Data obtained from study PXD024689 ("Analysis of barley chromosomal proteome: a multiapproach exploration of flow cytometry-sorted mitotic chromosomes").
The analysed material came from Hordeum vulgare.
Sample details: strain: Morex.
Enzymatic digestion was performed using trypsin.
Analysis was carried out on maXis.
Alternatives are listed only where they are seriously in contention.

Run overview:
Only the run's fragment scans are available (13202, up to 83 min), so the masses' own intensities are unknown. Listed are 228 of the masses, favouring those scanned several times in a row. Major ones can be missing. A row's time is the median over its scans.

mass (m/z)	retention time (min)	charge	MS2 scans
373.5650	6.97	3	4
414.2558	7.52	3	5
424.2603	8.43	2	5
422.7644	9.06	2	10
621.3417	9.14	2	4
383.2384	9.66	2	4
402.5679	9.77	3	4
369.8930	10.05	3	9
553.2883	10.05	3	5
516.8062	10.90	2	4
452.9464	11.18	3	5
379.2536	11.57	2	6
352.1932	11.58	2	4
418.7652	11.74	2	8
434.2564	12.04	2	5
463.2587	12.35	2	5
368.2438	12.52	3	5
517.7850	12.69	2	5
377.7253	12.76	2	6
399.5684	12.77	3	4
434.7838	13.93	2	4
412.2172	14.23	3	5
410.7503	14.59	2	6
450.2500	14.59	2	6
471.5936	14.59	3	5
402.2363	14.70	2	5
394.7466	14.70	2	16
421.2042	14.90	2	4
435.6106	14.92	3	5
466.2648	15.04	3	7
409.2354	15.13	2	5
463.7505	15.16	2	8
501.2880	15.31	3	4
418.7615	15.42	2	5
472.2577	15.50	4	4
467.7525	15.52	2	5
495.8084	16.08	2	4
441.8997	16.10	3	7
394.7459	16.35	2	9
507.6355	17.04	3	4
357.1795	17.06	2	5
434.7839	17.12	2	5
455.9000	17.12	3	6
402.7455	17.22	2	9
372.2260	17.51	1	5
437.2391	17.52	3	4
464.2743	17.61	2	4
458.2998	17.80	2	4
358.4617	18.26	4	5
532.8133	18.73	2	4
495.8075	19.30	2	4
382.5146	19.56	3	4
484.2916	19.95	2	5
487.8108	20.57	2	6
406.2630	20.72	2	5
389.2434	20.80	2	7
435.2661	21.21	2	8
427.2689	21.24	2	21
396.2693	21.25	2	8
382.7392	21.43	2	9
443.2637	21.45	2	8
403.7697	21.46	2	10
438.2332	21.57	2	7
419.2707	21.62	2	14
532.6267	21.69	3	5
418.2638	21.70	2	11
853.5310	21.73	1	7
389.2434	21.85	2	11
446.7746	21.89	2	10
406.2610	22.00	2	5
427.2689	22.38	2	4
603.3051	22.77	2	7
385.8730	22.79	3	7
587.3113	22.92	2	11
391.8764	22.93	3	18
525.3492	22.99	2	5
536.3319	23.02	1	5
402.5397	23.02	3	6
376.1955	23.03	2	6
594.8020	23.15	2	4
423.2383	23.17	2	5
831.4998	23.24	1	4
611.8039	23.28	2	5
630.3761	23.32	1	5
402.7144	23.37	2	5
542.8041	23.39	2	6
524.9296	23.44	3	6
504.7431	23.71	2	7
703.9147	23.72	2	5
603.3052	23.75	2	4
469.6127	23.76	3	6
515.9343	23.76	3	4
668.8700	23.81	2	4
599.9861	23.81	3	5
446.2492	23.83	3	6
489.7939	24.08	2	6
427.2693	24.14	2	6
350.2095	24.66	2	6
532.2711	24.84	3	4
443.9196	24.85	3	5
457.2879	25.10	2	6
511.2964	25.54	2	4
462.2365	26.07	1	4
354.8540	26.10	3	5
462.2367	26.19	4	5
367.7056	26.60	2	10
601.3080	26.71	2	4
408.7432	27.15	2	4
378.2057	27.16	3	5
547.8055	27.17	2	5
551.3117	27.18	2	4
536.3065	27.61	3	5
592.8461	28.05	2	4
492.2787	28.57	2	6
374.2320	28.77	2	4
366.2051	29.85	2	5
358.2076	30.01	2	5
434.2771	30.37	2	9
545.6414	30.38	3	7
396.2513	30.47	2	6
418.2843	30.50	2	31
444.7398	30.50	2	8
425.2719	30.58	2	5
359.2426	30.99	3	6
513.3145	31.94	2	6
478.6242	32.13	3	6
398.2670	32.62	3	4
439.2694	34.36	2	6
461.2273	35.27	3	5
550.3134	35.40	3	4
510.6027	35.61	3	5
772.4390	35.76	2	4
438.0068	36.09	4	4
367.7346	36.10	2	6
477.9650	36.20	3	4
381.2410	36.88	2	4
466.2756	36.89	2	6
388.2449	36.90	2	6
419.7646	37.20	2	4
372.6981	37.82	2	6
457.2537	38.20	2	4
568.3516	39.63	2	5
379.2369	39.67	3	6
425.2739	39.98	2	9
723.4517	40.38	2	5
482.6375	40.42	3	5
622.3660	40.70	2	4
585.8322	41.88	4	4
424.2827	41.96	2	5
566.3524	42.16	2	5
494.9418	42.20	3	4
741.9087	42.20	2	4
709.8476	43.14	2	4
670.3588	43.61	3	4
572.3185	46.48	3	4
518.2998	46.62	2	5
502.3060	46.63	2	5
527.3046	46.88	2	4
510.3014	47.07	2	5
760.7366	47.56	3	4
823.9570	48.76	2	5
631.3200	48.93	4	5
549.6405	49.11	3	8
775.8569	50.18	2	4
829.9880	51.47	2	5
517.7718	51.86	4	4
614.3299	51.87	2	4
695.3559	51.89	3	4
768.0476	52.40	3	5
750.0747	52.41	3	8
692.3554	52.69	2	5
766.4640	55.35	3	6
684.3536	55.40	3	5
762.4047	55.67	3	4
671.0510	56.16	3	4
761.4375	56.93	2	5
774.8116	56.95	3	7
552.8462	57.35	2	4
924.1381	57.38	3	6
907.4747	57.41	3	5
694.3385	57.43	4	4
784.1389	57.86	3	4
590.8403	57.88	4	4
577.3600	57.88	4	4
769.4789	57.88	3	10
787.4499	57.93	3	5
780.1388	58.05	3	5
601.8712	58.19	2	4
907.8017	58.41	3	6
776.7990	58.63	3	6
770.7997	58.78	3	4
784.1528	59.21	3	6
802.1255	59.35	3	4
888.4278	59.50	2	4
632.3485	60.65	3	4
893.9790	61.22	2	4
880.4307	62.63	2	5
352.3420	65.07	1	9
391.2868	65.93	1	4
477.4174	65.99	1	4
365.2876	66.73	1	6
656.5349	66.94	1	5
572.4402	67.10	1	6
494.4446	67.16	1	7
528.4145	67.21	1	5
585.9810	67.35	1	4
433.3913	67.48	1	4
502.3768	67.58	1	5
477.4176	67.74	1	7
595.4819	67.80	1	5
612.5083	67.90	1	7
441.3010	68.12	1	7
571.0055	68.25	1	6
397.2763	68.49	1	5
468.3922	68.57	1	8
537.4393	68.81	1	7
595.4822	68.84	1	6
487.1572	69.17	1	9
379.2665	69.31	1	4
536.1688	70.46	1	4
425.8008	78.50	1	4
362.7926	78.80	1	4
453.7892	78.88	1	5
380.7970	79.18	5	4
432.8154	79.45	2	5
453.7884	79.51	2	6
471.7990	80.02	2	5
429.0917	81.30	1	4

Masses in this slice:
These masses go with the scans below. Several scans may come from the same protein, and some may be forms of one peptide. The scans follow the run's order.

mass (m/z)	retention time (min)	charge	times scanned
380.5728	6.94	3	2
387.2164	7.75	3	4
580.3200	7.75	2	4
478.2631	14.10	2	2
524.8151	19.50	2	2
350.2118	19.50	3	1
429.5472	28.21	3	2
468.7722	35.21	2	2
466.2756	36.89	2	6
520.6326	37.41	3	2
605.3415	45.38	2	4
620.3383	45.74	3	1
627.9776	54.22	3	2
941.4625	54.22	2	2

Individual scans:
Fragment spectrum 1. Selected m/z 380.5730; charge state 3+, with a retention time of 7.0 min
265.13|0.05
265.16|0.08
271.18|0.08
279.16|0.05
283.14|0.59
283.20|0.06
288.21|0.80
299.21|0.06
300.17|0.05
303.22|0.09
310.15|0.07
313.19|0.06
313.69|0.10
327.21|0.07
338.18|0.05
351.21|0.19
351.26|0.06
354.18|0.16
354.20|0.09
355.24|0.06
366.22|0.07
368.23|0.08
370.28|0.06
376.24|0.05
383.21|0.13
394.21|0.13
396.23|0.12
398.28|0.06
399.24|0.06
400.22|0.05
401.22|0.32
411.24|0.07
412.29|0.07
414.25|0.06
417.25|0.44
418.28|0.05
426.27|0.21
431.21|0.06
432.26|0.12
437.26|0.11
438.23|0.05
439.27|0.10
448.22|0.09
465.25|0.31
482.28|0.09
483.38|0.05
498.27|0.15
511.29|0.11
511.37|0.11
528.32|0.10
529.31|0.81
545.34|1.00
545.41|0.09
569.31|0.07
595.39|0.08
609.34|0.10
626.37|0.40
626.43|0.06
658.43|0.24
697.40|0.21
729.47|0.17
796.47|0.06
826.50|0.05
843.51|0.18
Sequence: KAPNAIKEIR (0.50) or KAPNAIKELR (0.50)
Source protein: Predicted protein (F2DSW5)
Ions assigned, taking the likeliest candidate: 545.34 -> y4; 288.21 -> y2; 283.14 -> int(APN); 417.25 -> y3; 465.25 -> b5-NH3; 658.43 -> y5; 843.51 -> y7; 729.47 -> y6; 354.18 -> int(APNA); 394.21 -> b4-NH3; 396.23 -> int(PNAI); 528.32 -> y4-NH3; 482.28 -> b5; 271.18 -> y2-NH3; 411.24 -> b4; 399.24 -> y3-H2O; 826.50 -> y7-NH3; 400.22 -> y3-NH3

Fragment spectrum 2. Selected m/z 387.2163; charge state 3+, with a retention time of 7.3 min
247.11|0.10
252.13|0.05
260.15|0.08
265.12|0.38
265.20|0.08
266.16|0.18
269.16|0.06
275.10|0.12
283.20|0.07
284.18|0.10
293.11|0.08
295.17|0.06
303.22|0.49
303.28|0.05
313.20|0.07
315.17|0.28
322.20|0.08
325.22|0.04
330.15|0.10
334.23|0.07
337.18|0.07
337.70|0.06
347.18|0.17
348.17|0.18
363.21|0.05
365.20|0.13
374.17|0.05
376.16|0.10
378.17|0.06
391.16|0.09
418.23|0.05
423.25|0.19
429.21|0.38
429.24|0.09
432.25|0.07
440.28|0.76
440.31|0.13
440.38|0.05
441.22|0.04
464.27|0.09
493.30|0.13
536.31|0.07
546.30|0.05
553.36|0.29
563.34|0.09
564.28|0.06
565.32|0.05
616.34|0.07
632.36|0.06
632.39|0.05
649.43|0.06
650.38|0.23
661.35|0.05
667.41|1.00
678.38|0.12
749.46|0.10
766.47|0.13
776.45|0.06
Sequence: EYTVNLHKR (0.99)
Source protein: Predicted protein (F2DSW5)
Ions assigned: 667.41 -> y5; 440.28 -> y3; 303.22 -> y2; 429.21 -> b7 2+; 553.36 -> y4; 315.17 -> int(TVN); 650.38 -> y5-NH3; 423.25 -> y3-NH3; 266.16 -> int(HK); 365.20 -> int(NLH); 766.47 -> y6; 275.10 -> b2-H2O; 376.16 -> b3-H2O; 293.11 -> b2

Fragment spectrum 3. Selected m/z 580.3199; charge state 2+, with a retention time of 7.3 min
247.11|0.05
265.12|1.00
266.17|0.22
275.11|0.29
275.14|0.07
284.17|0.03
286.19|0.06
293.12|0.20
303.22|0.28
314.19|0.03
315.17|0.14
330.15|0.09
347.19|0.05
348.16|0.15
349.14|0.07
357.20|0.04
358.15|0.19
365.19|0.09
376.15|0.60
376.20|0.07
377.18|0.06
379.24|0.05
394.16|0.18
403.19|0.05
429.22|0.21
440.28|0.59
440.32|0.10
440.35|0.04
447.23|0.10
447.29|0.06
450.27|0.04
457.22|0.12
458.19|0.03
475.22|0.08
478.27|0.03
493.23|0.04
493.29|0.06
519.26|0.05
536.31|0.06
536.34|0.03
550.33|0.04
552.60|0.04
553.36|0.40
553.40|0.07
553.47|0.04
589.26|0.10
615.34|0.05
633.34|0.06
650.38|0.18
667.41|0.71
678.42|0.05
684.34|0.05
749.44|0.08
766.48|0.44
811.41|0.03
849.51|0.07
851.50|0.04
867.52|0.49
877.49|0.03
The same neutral mass as scan 2, at another charge and at about the same time. Shared peaks include that scan's b2, b7 2+, y2, y3, y4, y5 and y6.
Sequence: EYTVNLHKR (0.99)
Source protein: Predicted protein (F2DSW5)
Ions assigned: 265.12 -> a2; 667.41 -> y5; 376.15 -> b3-H2O; 440.28 -> y3; 867.52 -> y7; 766.48 -> y6; 553.36 -> y4; 275.11 -> b2-H2O; 303.22 -> y2; 429.22 -> b7 2+; 293.12 -> b2; 650.38 -> y5-NH3; 394.16 -> b3; 315.17 -> int(TVN); 589.26 -> b5-H2O; 365.19 -> int(NLH); 749.44 -> y6-NH3; 475.22 -> b4-H2O; 849.51 -> y7-H2O; 286.19 -> y2-NH3; 493.29 -> int(NLHK); 493.23 -> b4; 536.34 -> y4-NH3

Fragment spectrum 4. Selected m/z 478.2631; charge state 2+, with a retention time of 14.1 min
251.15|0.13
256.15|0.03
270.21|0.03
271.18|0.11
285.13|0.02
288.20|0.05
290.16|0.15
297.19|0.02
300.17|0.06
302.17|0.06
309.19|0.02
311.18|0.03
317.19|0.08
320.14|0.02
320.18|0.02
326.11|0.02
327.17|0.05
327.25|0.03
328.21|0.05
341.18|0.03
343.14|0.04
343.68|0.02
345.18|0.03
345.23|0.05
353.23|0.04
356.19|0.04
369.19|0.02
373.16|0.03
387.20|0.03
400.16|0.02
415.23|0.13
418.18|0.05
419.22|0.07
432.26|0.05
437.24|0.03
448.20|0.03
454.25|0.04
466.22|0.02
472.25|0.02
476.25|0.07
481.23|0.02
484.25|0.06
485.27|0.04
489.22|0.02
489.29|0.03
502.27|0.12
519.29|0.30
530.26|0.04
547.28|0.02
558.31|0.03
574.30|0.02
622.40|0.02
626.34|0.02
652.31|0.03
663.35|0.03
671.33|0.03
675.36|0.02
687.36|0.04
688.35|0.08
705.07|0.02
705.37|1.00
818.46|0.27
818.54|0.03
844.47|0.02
Sequence: HIWSSGIR (0.99)
Source protein: Predicted protein (F2DSW5)
Ions assigned: 705.37 -> y6; 519.29 -> y5; 818.46 -> y7; 251.15 -> b2; 415.23 -> y4-NH3; 502.27 -> y5-NH3; 271.18 -> y2-NH3; 688.35 -> y6-NH3; 419.22 -> b3-H2O; 300.17 -> int(IW); 345.23 -> y3; 288.20 -> y2; 432.26 -> y4; 687.36 -> y6-H2O; 345.18 -> int(SSGI); 437.24 -> b3

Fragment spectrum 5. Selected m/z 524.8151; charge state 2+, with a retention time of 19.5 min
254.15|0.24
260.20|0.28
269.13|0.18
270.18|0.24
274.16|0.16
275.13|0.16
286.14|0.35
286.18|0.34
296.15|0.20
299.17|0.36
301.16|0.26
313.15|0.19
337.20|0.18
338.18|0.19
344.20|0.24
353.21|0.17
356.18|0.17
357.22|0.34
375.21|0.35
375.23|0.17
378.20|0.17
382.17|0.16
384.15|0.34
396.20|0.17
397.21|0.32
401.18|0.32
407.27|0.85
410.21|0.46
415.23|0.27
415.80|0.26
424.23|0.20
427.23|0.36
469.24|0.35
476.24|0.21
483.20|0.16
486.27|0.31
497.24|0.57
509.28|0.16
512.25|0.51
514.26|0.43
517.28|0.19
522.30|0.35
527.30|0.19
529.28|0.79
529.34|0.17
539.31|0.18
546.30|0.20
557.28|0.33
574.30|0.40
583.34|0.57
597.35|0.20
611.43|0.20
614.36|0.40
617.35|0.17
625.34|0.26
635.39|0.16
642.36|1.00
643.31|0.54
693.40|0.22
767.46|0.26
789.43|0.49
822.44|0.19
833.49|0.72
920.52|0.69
Sequence: KSGAANIFIK (0.99)
Source protein: a variant or close relative of Polyadenylate-binding protein (F2DMT5)
Ions assigned: 642.36 -> b7; 407.27 -> y3; 529.28 -> b6; 833.49 -> y8; 920.52 -> y9; 512.25 -> b6-NH3; 789.43 -> b8; 614.36 -> a7; 299.17 -> int(ANI); 375.21 -> int(NIF); 260.20 -> y2; 415.23 -> b5; 625.34 -> b7-NH3; 344.20 -> b4

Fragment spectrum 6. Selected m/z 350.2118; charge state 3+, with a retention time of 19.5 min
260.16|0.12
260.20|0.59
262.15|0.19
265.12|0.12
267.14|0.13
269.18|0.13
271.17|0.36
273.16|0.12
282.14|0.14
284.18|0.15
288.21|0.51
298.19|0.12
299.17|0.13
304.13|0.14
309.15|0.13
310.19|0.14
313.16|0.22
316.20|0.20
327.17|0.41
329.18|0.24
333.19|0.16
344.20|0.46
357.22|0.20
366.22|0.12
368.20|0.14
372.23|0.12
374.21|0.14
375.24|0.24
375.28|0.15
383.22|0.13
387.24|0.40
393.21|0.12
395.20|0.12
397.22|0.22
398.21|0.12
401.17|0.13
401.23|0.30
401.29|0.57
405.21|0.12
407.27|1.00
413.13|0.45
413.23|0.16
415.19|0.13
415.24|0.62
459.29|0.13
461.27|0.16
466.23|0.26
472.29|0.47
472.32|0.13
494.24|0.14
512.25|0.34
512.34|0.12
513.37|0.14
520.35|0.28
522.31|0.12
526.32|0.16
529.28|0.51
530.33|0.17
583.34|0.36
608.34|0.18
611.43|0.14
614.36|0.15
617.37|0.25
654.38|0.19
The same neutral mass as scan 5, in a different charge state and at about the same time. Shared peaks include that scan's b4, b5, b6, y2 and y3.
Sequence: KSGAANIFIK (0.95)
Source protein: a variant or close relative of Polyadenylate-binding protein (F2DMT5)
Ions assigned: 407.27 -> y3; 415.24 -> b5; 260.20 -> y2; 529.28 -> b6; 344.20 -> b4; 327.17 -> b4-NH3; 387.24 -> a5; 512.25 -> b6-NH3; 520.35 -> y4; 617.37 -> y5-NH3; 397.22 -> b5-H2O; 316.20 -> a4; 299.17 -> int(ANI); 398.21 -> b5-NH3

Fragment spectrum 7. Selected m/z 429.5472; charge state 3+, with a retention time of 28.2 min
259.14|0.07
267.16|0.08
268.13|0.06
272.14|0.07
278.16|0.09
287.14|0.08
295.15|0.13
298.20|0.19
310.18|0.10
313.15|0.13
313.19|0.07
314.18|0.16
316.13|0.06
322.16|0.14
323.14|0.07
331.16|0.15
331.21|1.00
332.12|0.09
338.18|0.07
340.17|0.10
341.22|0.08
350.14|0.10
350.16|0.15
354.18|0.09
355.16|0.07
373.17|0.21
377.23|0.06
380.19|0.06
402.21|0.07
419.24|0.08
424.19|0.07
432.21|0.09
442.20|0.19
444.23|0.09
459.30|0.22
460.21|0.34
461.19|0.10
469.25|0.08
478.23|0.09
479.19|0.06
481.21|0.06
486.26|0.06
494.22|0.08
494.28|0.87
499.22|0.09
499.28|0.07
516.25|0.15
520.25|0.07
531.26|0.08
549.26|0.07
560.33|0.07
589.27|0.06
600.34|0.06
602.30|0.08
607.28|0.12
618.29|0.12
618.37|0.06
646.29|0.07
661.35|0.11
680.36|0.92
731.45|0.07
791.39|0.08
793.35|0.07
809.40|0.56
Sequence: FSDKEWYVGR (0.99)
Source protein: Polyadenylate-binding protein (F2DMT5)
Ions assigned: 331.21 -> y3; 680.36 -> y5; 494.28 -> y4; 809.40 -> y6; 460.21 -> int(SDKE); 373.17 -> int(DKE); 314.18 -> y3-NH3; 331.16 -> int(SDK); 313.15 -> int(SDK-H2O); 607.28 -> b5; 461.19 -> int(EWY-H2O); 350.14 -> b3; 478.23 -> b4; 332.12 -> b3-H2O; 444.23 -> int(KEW); 469.25 -> y7 2+; 791.39 -> y6-H2O; 793.35 -> b6; 589.27 -> b5-H2O; 316.13 -> int(EW); 479.19 -> int(EWY)

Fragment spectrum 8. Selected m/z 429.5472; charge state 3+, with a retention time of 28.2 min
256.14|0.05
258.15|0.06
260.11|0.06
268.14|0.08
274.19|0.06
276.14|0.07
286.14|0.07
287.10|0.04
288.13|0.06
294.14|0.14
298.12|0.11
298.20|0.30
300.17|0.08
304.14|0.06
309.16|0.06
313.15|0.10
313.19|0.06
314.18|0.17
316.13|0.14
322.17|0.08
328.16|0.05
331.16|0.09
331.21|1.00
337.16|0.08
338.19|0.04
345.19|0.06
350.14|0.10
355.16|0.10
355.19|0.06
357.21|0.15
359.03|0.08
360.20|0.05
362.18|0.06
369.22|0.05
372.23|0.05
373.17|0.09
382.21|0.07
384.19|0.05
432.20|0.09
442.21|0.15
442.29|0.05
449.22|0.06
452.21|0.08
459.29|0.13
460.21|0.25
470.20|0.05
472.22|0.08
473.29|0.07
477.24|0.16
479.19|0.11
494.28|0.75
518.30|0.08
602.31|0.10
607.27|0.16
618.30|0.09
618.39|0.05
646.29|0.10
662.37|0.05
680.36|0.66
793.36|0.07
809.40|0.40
Same precursor as scan 7 and at about the same time. The peaks in common include scan 7's b3, b5, b6, y3, y4, y5 and y6.
Sequence: FSDKEWYVGR (0.90)
Source protein: Polyadenylate-binding protein (F2DMT5)
Ions assigned: 331.21 -> y3; 494.28 -> y4; 680.36 -> y5; 809.40 -> y6; 460.21 -> int(SDKE); 314.18 -> y3-NH3; 607.27 -> b5; 479.19 -> int(EWY); 355.16 -> int(DKE-H2O); 350.14 -> b3; 313.15 -> int(SDK-H2O); 331.16 -> int(SDK); 373.17 -> int(DKE); 793.36 -> b6; 449.22 -> int(WYV); 258.15 -> int(KE); 304.14 -> b5 2+; 470.20 -> b7-NH3 2+

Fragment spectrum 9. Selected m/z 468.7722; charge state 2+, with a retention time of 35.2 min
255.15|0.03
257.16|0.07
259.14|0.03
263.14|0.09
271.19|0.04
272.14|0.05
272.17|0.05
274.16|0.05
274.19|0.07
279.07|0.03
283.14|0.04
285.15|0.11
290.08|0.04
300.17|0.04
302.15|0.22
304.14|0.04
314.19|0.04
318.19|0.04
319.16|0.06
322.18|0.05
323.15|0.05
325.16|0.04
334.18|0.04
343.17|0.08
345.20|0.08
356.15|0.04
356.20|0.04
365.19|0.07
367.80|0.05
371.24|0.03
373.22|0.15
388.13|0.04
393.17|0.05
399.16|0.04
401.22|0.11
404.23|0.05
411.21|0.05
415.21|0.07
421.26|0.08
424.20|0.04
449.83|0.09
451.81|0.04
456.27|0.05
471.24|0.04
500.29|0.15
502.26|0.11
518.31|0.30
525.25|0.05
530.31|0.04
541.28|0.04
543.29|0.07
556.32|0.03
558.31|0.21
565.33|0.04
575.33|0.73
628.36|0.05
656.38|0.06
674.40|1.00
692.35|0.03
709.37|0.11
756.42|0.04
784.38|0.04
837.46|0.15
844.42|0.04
Sequence: VYVGPFVR (0.99)
Source protein: Polyadenylate-binding protein (F2DMT5)
Ions assigned: 674.40 -> y6; 575.33 -> y5; 518.31 -> y4; 302.15 -> int(GPF); 558.31 -> y5-NH3; 837.46 -> y7; 401.22 -> b4-H2O; 263.14 -> b2; 421.26 -> y3; 257.16 -> y2-NH3; 274.19 -> y2; 404.23 -> y3-NH3

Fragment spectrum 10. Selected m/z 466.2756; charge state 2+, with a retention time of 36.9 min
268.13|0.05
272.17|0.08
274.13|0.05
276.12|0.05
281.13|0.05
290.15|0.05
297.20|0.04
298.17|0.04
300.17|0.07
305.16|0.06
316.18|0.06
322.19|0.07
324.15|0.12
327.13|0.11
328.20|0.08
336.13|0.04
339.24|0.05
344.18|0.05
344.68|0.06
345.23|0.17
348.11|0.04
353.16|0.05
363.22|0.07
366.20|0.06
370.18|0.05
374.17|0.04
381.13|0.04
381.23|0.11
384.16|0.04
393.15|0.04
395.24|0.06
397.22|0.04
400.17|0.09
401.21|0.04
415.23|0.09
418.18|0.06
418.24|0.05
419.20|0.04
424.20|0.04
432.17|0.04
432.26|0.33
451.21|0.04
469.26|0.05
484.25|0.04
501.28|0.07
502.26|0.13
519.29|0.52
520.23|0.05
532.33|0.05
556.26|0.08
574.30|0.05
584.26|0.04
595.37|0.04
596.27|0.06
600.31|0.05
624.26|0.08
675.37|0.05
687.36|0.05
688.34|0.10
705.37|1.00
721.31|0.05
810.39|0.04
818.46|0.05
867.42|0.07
Sequence: LIWSSGIR (0.99)
Source protein: a variant or close relative of Predicted protein (F2DSW5)
Ions assigned: 705.37 -> y6; 519.29 -> y5; 432.26 -> y4; 345.23 -> y3; 502.26 -> y5-NH3; 688.34 -> y6-NH3; 415.23 -> y4-NH3; 328.20 -> y3-NH3; 300.17 -> int(IW); 501.28 -> y5-H2O; 418.18 -> int(WSSG); 344.68 -> y6-NH3 2+; 687.36 -> y6-H2O; 818.46 -> y7; 344.18 -> y6-H2O 2+

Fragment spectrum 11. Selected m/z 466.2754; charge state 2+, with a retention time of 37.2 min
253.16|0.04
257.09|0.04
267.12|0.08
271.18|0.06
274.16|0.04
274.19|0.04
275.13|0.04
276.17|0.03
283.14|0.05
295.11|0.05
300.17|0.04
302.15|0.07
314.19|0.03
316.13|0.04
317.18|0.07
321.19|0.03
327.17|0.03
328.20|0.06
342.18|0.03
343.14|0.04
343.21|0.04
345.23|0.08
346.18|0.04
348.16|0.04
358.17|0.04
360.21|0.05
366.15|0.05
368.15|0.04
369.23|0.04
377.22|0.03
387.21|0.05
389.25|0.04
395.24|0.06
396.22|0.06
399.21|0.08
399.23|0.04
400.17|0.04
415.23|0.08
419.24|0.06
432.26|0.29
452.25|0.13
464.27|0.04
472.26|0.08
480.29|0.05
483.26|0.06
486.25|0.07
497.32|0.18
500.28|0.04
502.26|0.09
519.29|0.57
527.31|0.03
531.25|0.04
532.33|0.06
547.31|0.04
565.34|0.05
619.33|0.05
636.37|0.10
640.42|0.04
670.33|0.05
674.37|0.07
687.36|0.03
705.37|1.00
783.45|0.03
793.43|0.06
Same precursor as scan 10 and at about the same time. Shared peaks include scan 10's y3, y4, y5 and y6.
Sequence: LIWSSGIR (0.99)
Source protein: a variant or close relative of Predicted protein (F2DSW5)
Ions assigned: 705.37 -> y6; 519.29 -> y5; 432.26 -> y4; 502.26 -> y5-NH3; 345.23 -> y3; 415.23 -> y4-NH3; 328.20 -> y3-NH3; 271.18 -> y2-NH3; 395.24 -> b3-H2O; 387.21 -> int(IWS); 500.28 -> b4; 687.36 -> y6-H2O

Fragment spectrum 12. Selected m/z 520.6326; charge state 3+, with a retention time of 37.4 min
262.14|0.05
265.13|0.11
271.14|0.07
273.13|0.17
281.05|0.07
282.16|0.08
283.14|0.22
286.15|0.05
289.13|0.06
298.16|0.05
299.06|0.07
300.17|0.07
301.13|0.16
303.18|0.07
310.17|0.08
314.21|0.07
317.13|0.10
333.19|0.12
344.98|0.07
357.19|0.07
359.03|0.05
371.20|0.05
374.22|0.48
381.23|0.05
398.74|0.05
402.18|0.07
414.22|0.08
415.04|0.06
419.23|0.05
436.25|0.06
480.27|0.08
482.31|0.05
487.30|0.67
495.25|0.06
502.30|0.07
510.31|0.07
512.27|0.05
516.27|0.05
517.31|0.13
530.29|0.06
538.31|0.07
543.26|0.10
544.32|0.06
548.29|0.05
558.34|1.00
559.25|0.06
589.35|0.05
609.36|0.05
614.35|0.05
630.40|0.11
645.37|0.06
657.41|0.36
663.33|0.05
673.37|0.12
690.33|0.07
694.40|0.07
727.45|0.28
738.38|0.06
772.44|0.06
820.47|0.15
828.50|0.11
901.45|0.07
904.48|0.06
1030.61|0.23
Sequence: MVGNKPLYVALAQR (0.99)
Source protein: Polyadenylate-binding protein (F2DMT5)
Ions assigned: 558.34 -> y5; 487.30 -> y4; 374.22 -> y3; 657.41 -> y6; 1030.61 -> y9; 820.47 -> y7; 303.18 -> y2; 402.18 -> b4; 271.14 -> int(VGN); 502.30 -> int(KPLY); 357.19 -> y3-NH3; 544.32 -> int(PLYVA); 286.15 -> y2-NH3; 512.27 -> b5-H2O

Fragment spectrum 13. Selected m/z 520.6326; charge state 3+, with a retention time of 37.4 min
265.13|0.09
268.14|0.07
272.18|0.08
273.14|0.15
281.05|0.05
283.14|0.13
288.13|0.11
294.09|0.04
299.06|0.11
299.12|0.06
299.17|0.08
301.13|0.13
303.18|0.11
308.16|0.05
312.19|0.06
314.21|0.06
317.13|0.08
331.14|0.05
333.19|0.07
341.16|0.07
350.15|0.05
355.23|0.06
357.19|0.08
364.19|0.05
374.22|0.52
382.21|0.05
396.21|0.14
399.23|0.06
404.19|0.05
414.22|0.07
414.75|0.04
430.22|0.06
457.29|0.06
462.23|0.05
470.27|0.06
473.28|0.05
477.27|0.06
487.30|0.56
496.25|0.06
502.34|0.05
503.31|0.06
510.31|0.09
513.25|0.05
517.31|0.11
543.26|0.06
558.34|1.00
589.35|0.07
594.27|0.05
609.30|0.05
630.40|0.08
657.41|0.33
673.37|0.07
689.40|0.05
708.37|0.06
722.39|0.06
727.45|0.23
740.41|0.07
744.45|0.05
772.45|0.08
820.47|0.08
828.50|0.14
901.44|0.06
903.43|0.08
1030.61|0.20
Same precursor as scan 12 and at about the same time. The peaks in common include that scan's y2, y3, y4, y5, y6, y7 and y9.
Sequence: MVGNKPLYVALAQR (0.99)
Source protein: Polyadenylate-binding protein (F2DMT5)
Ions assigned: 558.34 -> y5; 487.30 -> y4; 374.22 -> y3; 657.41 -> y6; 1030.61 -> y9; 303.18 -> y2; 820.47 -> y7; 357.19 -> y3-NH3; 740.41 -> b7; 470.27 -> y4-NH3; 399.23 -> int(VGNK); 473.28 -> int(PLYV); 513.25 -> b5-NH3

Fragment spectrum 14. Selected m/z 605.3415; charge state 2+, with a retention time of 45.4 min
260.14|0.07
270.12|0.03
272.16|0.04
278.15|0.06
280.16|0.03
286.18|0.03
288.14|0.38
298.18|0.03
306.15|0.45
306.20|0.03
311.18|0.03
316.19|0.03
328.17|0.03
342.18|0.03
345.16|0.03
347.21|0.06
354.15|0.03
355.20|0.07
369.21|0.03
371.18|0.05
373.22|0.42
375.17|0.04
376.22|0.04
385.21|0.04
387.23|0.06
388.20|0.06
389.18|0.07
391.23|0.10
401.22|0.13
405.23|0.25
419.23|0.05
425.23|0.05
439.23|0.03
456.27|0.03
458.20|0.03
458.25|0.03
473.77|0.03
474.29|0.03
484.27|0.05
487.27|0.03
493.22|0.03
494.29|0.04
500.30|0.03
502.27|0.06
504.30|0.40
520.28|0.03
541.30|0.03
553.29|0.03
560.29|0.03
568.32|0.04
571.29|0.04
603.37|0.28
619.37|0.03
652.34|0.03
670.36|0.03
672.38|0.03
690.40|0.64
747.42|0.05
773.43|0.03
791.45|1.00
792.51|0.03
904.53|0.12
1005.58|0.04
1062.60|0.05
Sequence: FGTITSVVVMR (0.99)
Source protein: Polyadenylate-binding protein (F2DMT5)
Ions assigned: 791.45 -> y7; 690.40 -> y6; 306.15 -> b3; 504.30 -> y4; 288.14 -> b3-H2O; 603.37 -> y5; 405.23 -> y3; 401.22 -> b4-H2O; 904.53 -> y8; 391.23 -> a4; 387.23 -> y7-H2O 2+; 278.15 -> a3; 388.20 -> y3-NH3; 502.27 -> b5-H2O; 419.23 -> b4; 1062.60 -> y10; 494.29 -> y9-H2O 2+; 272.16 -> int(GTI); 1005.58 -> y9; 773.43 -> y7-H2O; 487.27 -> y4-NH3; 520.28 -> b5; 298.18 -> int(TIT-H2O); 316.19 -> int(TIT)

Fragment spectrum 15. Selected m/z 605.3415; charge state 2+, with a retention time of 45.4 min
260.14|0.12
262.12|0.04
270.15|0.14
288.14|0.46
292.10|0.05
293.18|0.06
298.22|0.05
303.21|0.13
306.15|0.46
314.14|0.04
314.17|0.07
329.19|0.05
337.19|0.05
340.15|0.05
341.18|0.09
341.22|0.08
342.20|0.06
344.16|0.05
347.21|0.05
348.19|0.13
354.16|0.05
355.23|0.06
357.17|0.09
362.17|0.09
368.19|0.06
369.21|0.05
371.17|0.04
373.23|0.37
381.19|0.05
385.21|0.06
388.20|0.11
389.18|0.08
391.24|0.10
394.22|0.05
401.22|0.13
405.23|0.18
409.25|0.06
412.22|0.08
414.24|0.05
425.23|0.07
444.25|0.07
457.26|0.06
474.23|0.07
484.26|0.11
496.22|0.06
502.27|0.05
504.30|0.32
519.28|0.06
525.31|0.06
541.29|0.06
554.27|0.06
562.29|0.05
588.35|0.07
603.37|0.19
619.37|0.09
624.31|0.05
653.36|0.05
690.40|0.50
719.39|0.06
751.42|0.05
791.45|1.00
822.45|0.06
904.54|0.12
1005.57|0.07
The same precursor as scan 14 and at about the same time. Recurring here: scan 14's b3, y3, y4, y5, y6, y7 and y8.
Sequence: FGTITSVVVMR (0.99)
Source protein: Polyadenylate-binding protein (F2DMT5)
Ions assigned: 791.45 -> y7; 690.40 -> y6; 288.14 -> b3-H2O; 306.15 -> b3; 504.30 -> y4; 603.37 -> y5; 405.23 -> y3; 401.22 -> b4-H2O; 904.54 -> y8; 388.20 -> y3-NH3; 298.22 -> int(VVV); 337.19 -> y6-NH3 2+; 502.27 -> b5-H2O

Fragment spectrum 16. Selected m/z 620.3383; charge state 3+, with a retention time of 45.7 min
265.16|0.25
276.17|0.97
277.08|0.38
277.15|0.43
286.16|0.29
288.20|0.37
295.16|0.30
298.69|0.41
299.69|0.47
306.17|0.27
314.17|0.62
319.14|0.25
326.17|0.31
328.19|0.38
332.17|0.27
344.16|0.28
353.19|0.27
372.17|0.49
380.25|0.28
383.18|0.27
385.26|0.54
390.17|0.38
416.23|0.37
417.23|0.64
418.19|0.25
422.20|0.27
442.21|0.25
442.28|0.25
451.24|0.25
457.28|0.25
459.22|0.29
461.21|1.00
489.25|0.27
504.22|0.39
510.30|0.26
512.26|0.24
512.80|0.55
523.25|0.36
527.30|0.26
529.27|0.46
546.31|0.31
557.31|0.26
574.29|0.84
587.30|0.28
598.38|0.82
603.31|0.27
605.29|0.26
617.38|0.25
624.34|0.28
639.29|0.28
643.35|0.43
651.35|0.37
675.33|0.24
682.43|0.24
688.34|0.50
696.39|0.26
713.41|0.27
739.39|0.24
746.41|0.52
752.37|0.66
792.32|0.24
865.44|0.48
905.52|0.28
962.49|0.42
Sequence: ALEM(+15.99)LNFTPIN(+0.98)GRPIR (0.99)
Source protein: Polyadenylate-binding protein (F2DMT5)
Ions assigned: 461.21 -> b4; 574.29 -> b5; 598.38 -> y5; 314.17 -> b3; 512.80 -> y9 2+; 385.26 -> y3; 688.34 -> b6; 299.69 -> y5 2+; 643.35 -> y11 2+; 504.22 -> int(EM(+15.99)LN); 390.17 -> int(LEM(+15.99)); 288.20 -> y2; 326.17 -> int(PIN(+0.98)); 624.34 -> b6-CH4SO; 713.41 -> y6; 696.39 -> y6-NH3; 510.30 -> b5-CH4SO

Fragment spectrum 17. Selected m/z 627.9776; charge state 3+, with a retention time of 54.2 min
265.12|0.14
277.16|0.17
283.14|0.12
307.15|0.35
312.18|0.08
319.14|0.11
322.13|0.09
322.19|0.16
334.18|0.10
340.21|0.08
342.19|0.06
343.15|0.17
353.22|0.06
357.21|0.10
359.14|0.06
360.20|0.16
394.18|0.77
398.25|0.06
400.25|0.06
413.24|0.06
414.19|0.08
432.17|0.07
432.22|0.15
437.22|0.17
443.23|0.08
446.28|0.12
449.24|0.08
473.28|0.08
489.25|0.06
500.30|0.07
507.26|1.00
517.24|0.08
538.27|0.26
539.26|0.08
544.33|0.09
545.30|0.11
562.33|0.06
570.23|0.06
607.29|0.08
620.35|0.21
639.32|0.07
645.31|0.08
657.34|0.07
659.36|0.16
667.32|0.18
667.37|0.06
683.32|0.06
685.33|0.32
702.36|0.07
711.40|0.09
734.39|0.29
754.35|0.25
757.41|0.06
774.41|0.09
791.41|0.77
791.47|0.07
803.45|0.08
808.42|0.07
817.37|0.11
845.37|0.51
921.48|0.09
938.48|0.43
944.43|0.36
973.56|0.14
Sequence: ALHDTFC(+57.02)VFGNILSC(+57.02)K (0.99)
Source protein: Polyadenylate-binding protein (F2DMT5)
Ions assigned: 507.26 -> y4; 791.41 -> y7; 394.18 -> y3; 845.37 -> b7; 938.48 -> y8; 944.43 -> b8; 307.15 -> y2; 685.33 -> b6; 734.39 -> y6; 538.27 -> b5; 620.35 -> y5; 667.32 -> b6-H2O; 437.22 -> b4; 322.19 -> b3; 432.22 -> int(FGNI); 817.37 -> a7; 657.34 -> a6; 489.25 -> y4-H2O

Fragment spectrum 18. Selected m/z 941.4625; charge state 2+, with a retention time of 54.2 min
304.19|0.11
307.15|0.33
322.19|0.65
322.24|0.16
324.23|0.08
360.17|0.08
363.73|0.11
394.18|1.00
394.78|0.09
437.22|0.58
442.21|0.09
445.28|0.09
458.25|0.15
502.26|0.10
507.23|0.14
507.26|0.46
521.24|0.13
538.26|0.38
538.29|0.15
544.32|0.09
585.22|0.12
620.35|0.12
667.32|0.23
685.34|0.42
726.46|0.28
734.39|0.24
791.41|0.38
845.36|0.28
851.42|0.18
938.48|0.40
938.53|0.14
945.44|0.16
Same neutral mass as scan 17, at another charge and at about the same time. Shared peaks include that scan's b7, y2, y3, y4, y5, y6, y7 and y8.
Sequence: ALHDTFC(+57.02)VFGNILSC(+57.02)K (0.99)
Source protein: Polyadenylate-binding protein (F2DMT5)
Ions assigned: 394.18 -> y3; 322.19 -> b3; 437.22 -> b4; 507.26 -> y4; 685.34 -> b6; 938.48 -> y8; 538.26 -> b5; 791.41 -> y7; 307.15 -> y2; 845.36 -> b7; 734.39 -> y6; 667.32 -> b6-H2O; 620.35 -> y5

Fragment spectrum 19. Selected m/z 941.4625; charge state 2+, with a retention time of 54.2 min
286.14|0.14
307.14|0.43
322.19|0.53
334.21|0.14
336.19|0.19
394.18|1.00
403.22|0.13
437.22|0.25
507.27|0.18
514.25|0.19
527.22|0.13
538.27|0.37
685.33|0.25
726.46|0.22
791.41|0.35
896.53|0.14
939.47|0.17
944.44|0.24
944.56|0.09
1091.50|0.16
The same precursor as scan 18 and at about the same time. Recurring here: scan 18's b3, b4, b5, b6, y2, y3, y4 and y7.
Sequence: ALHDTFC(+57.02)VFGNILSC(+57.02)K (0.99)
Source protein: Polyadenylate-binding protein (F2DMT5)
Ions assigned: 394.18 -> y3; 322.19 -> b3; 307.14 -> y2; 538.27 -> b5; 791.41 -> y7; 437.22 -> b4; 685.33 -> b6; 944.44 -> b8; 507.27 -> y4; 1091.50 -> b9

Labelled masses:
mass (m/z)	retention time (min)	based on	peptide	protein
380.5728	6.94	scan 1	KAPNAIKEIR (I or L uncertain)	Predicted protein (F2DSW5)
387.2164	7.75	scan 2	EYTVNLHKR	Predicted protein (F2DSW5)
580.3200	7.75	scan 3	EYTVNLHKR	Predicted protein (F2DSW5)
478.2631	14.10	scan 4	HIWSSGIR	Predicted protein (F2DSW5)
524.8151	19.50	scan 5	KSGAANIFIK	a variant or close relative of Polyadenylate-binding protein (F2DMT5)
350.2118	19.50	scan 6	KSGAANIFIK	a variant or close relative of Polyadenylate-binding protein (F2DMT5)
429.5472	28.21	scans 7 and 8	FSDKEWYVGR	Polyadenylate-binding protein (F2DMT5)
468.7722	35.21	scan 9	VYVGPFVR	Polyadenylate-binding protein (F2DMT5)
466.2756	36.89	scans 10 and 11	LIWSSGIR	a variant or close relative of Predicted protein (F2DSW5)
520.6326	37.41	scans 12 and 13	MVGNKPLYVALAQR	Polyadenylate-binding protein (F2DMT5)
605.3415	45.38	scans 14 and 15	FGTITSVVVMR	Polyadenylate-binding protein (F2DMT5)
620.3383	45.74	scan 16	ALEM(+15.99)LNFTPIN(+0.98)GRPIR	Polyadenylate-binding protein (F2DMT5)
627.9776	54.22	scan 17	ALHDTFC(+57.02)VFGNILSC(+57.02)K	Polyadenylate-binding protein (F2DMT5)
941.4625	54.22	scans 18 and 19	ALHDTFC(+57.02)VFGNILSC(+57.02)K	Polyadenylate-binding protein (F2DMT5)

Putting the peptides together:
- Scans 1, 2, 3, 4, 10 and 11: 4 peptides of Predicted protein (F2DSW5) or of its close relatives.
- Scans 5, 6, 7, 8, 9, 12, 13, 14, 15, 16, 17, 18 and 19: 7 peptides of Polyadenylate-binding protein (F2DMT5) or of its close relatives.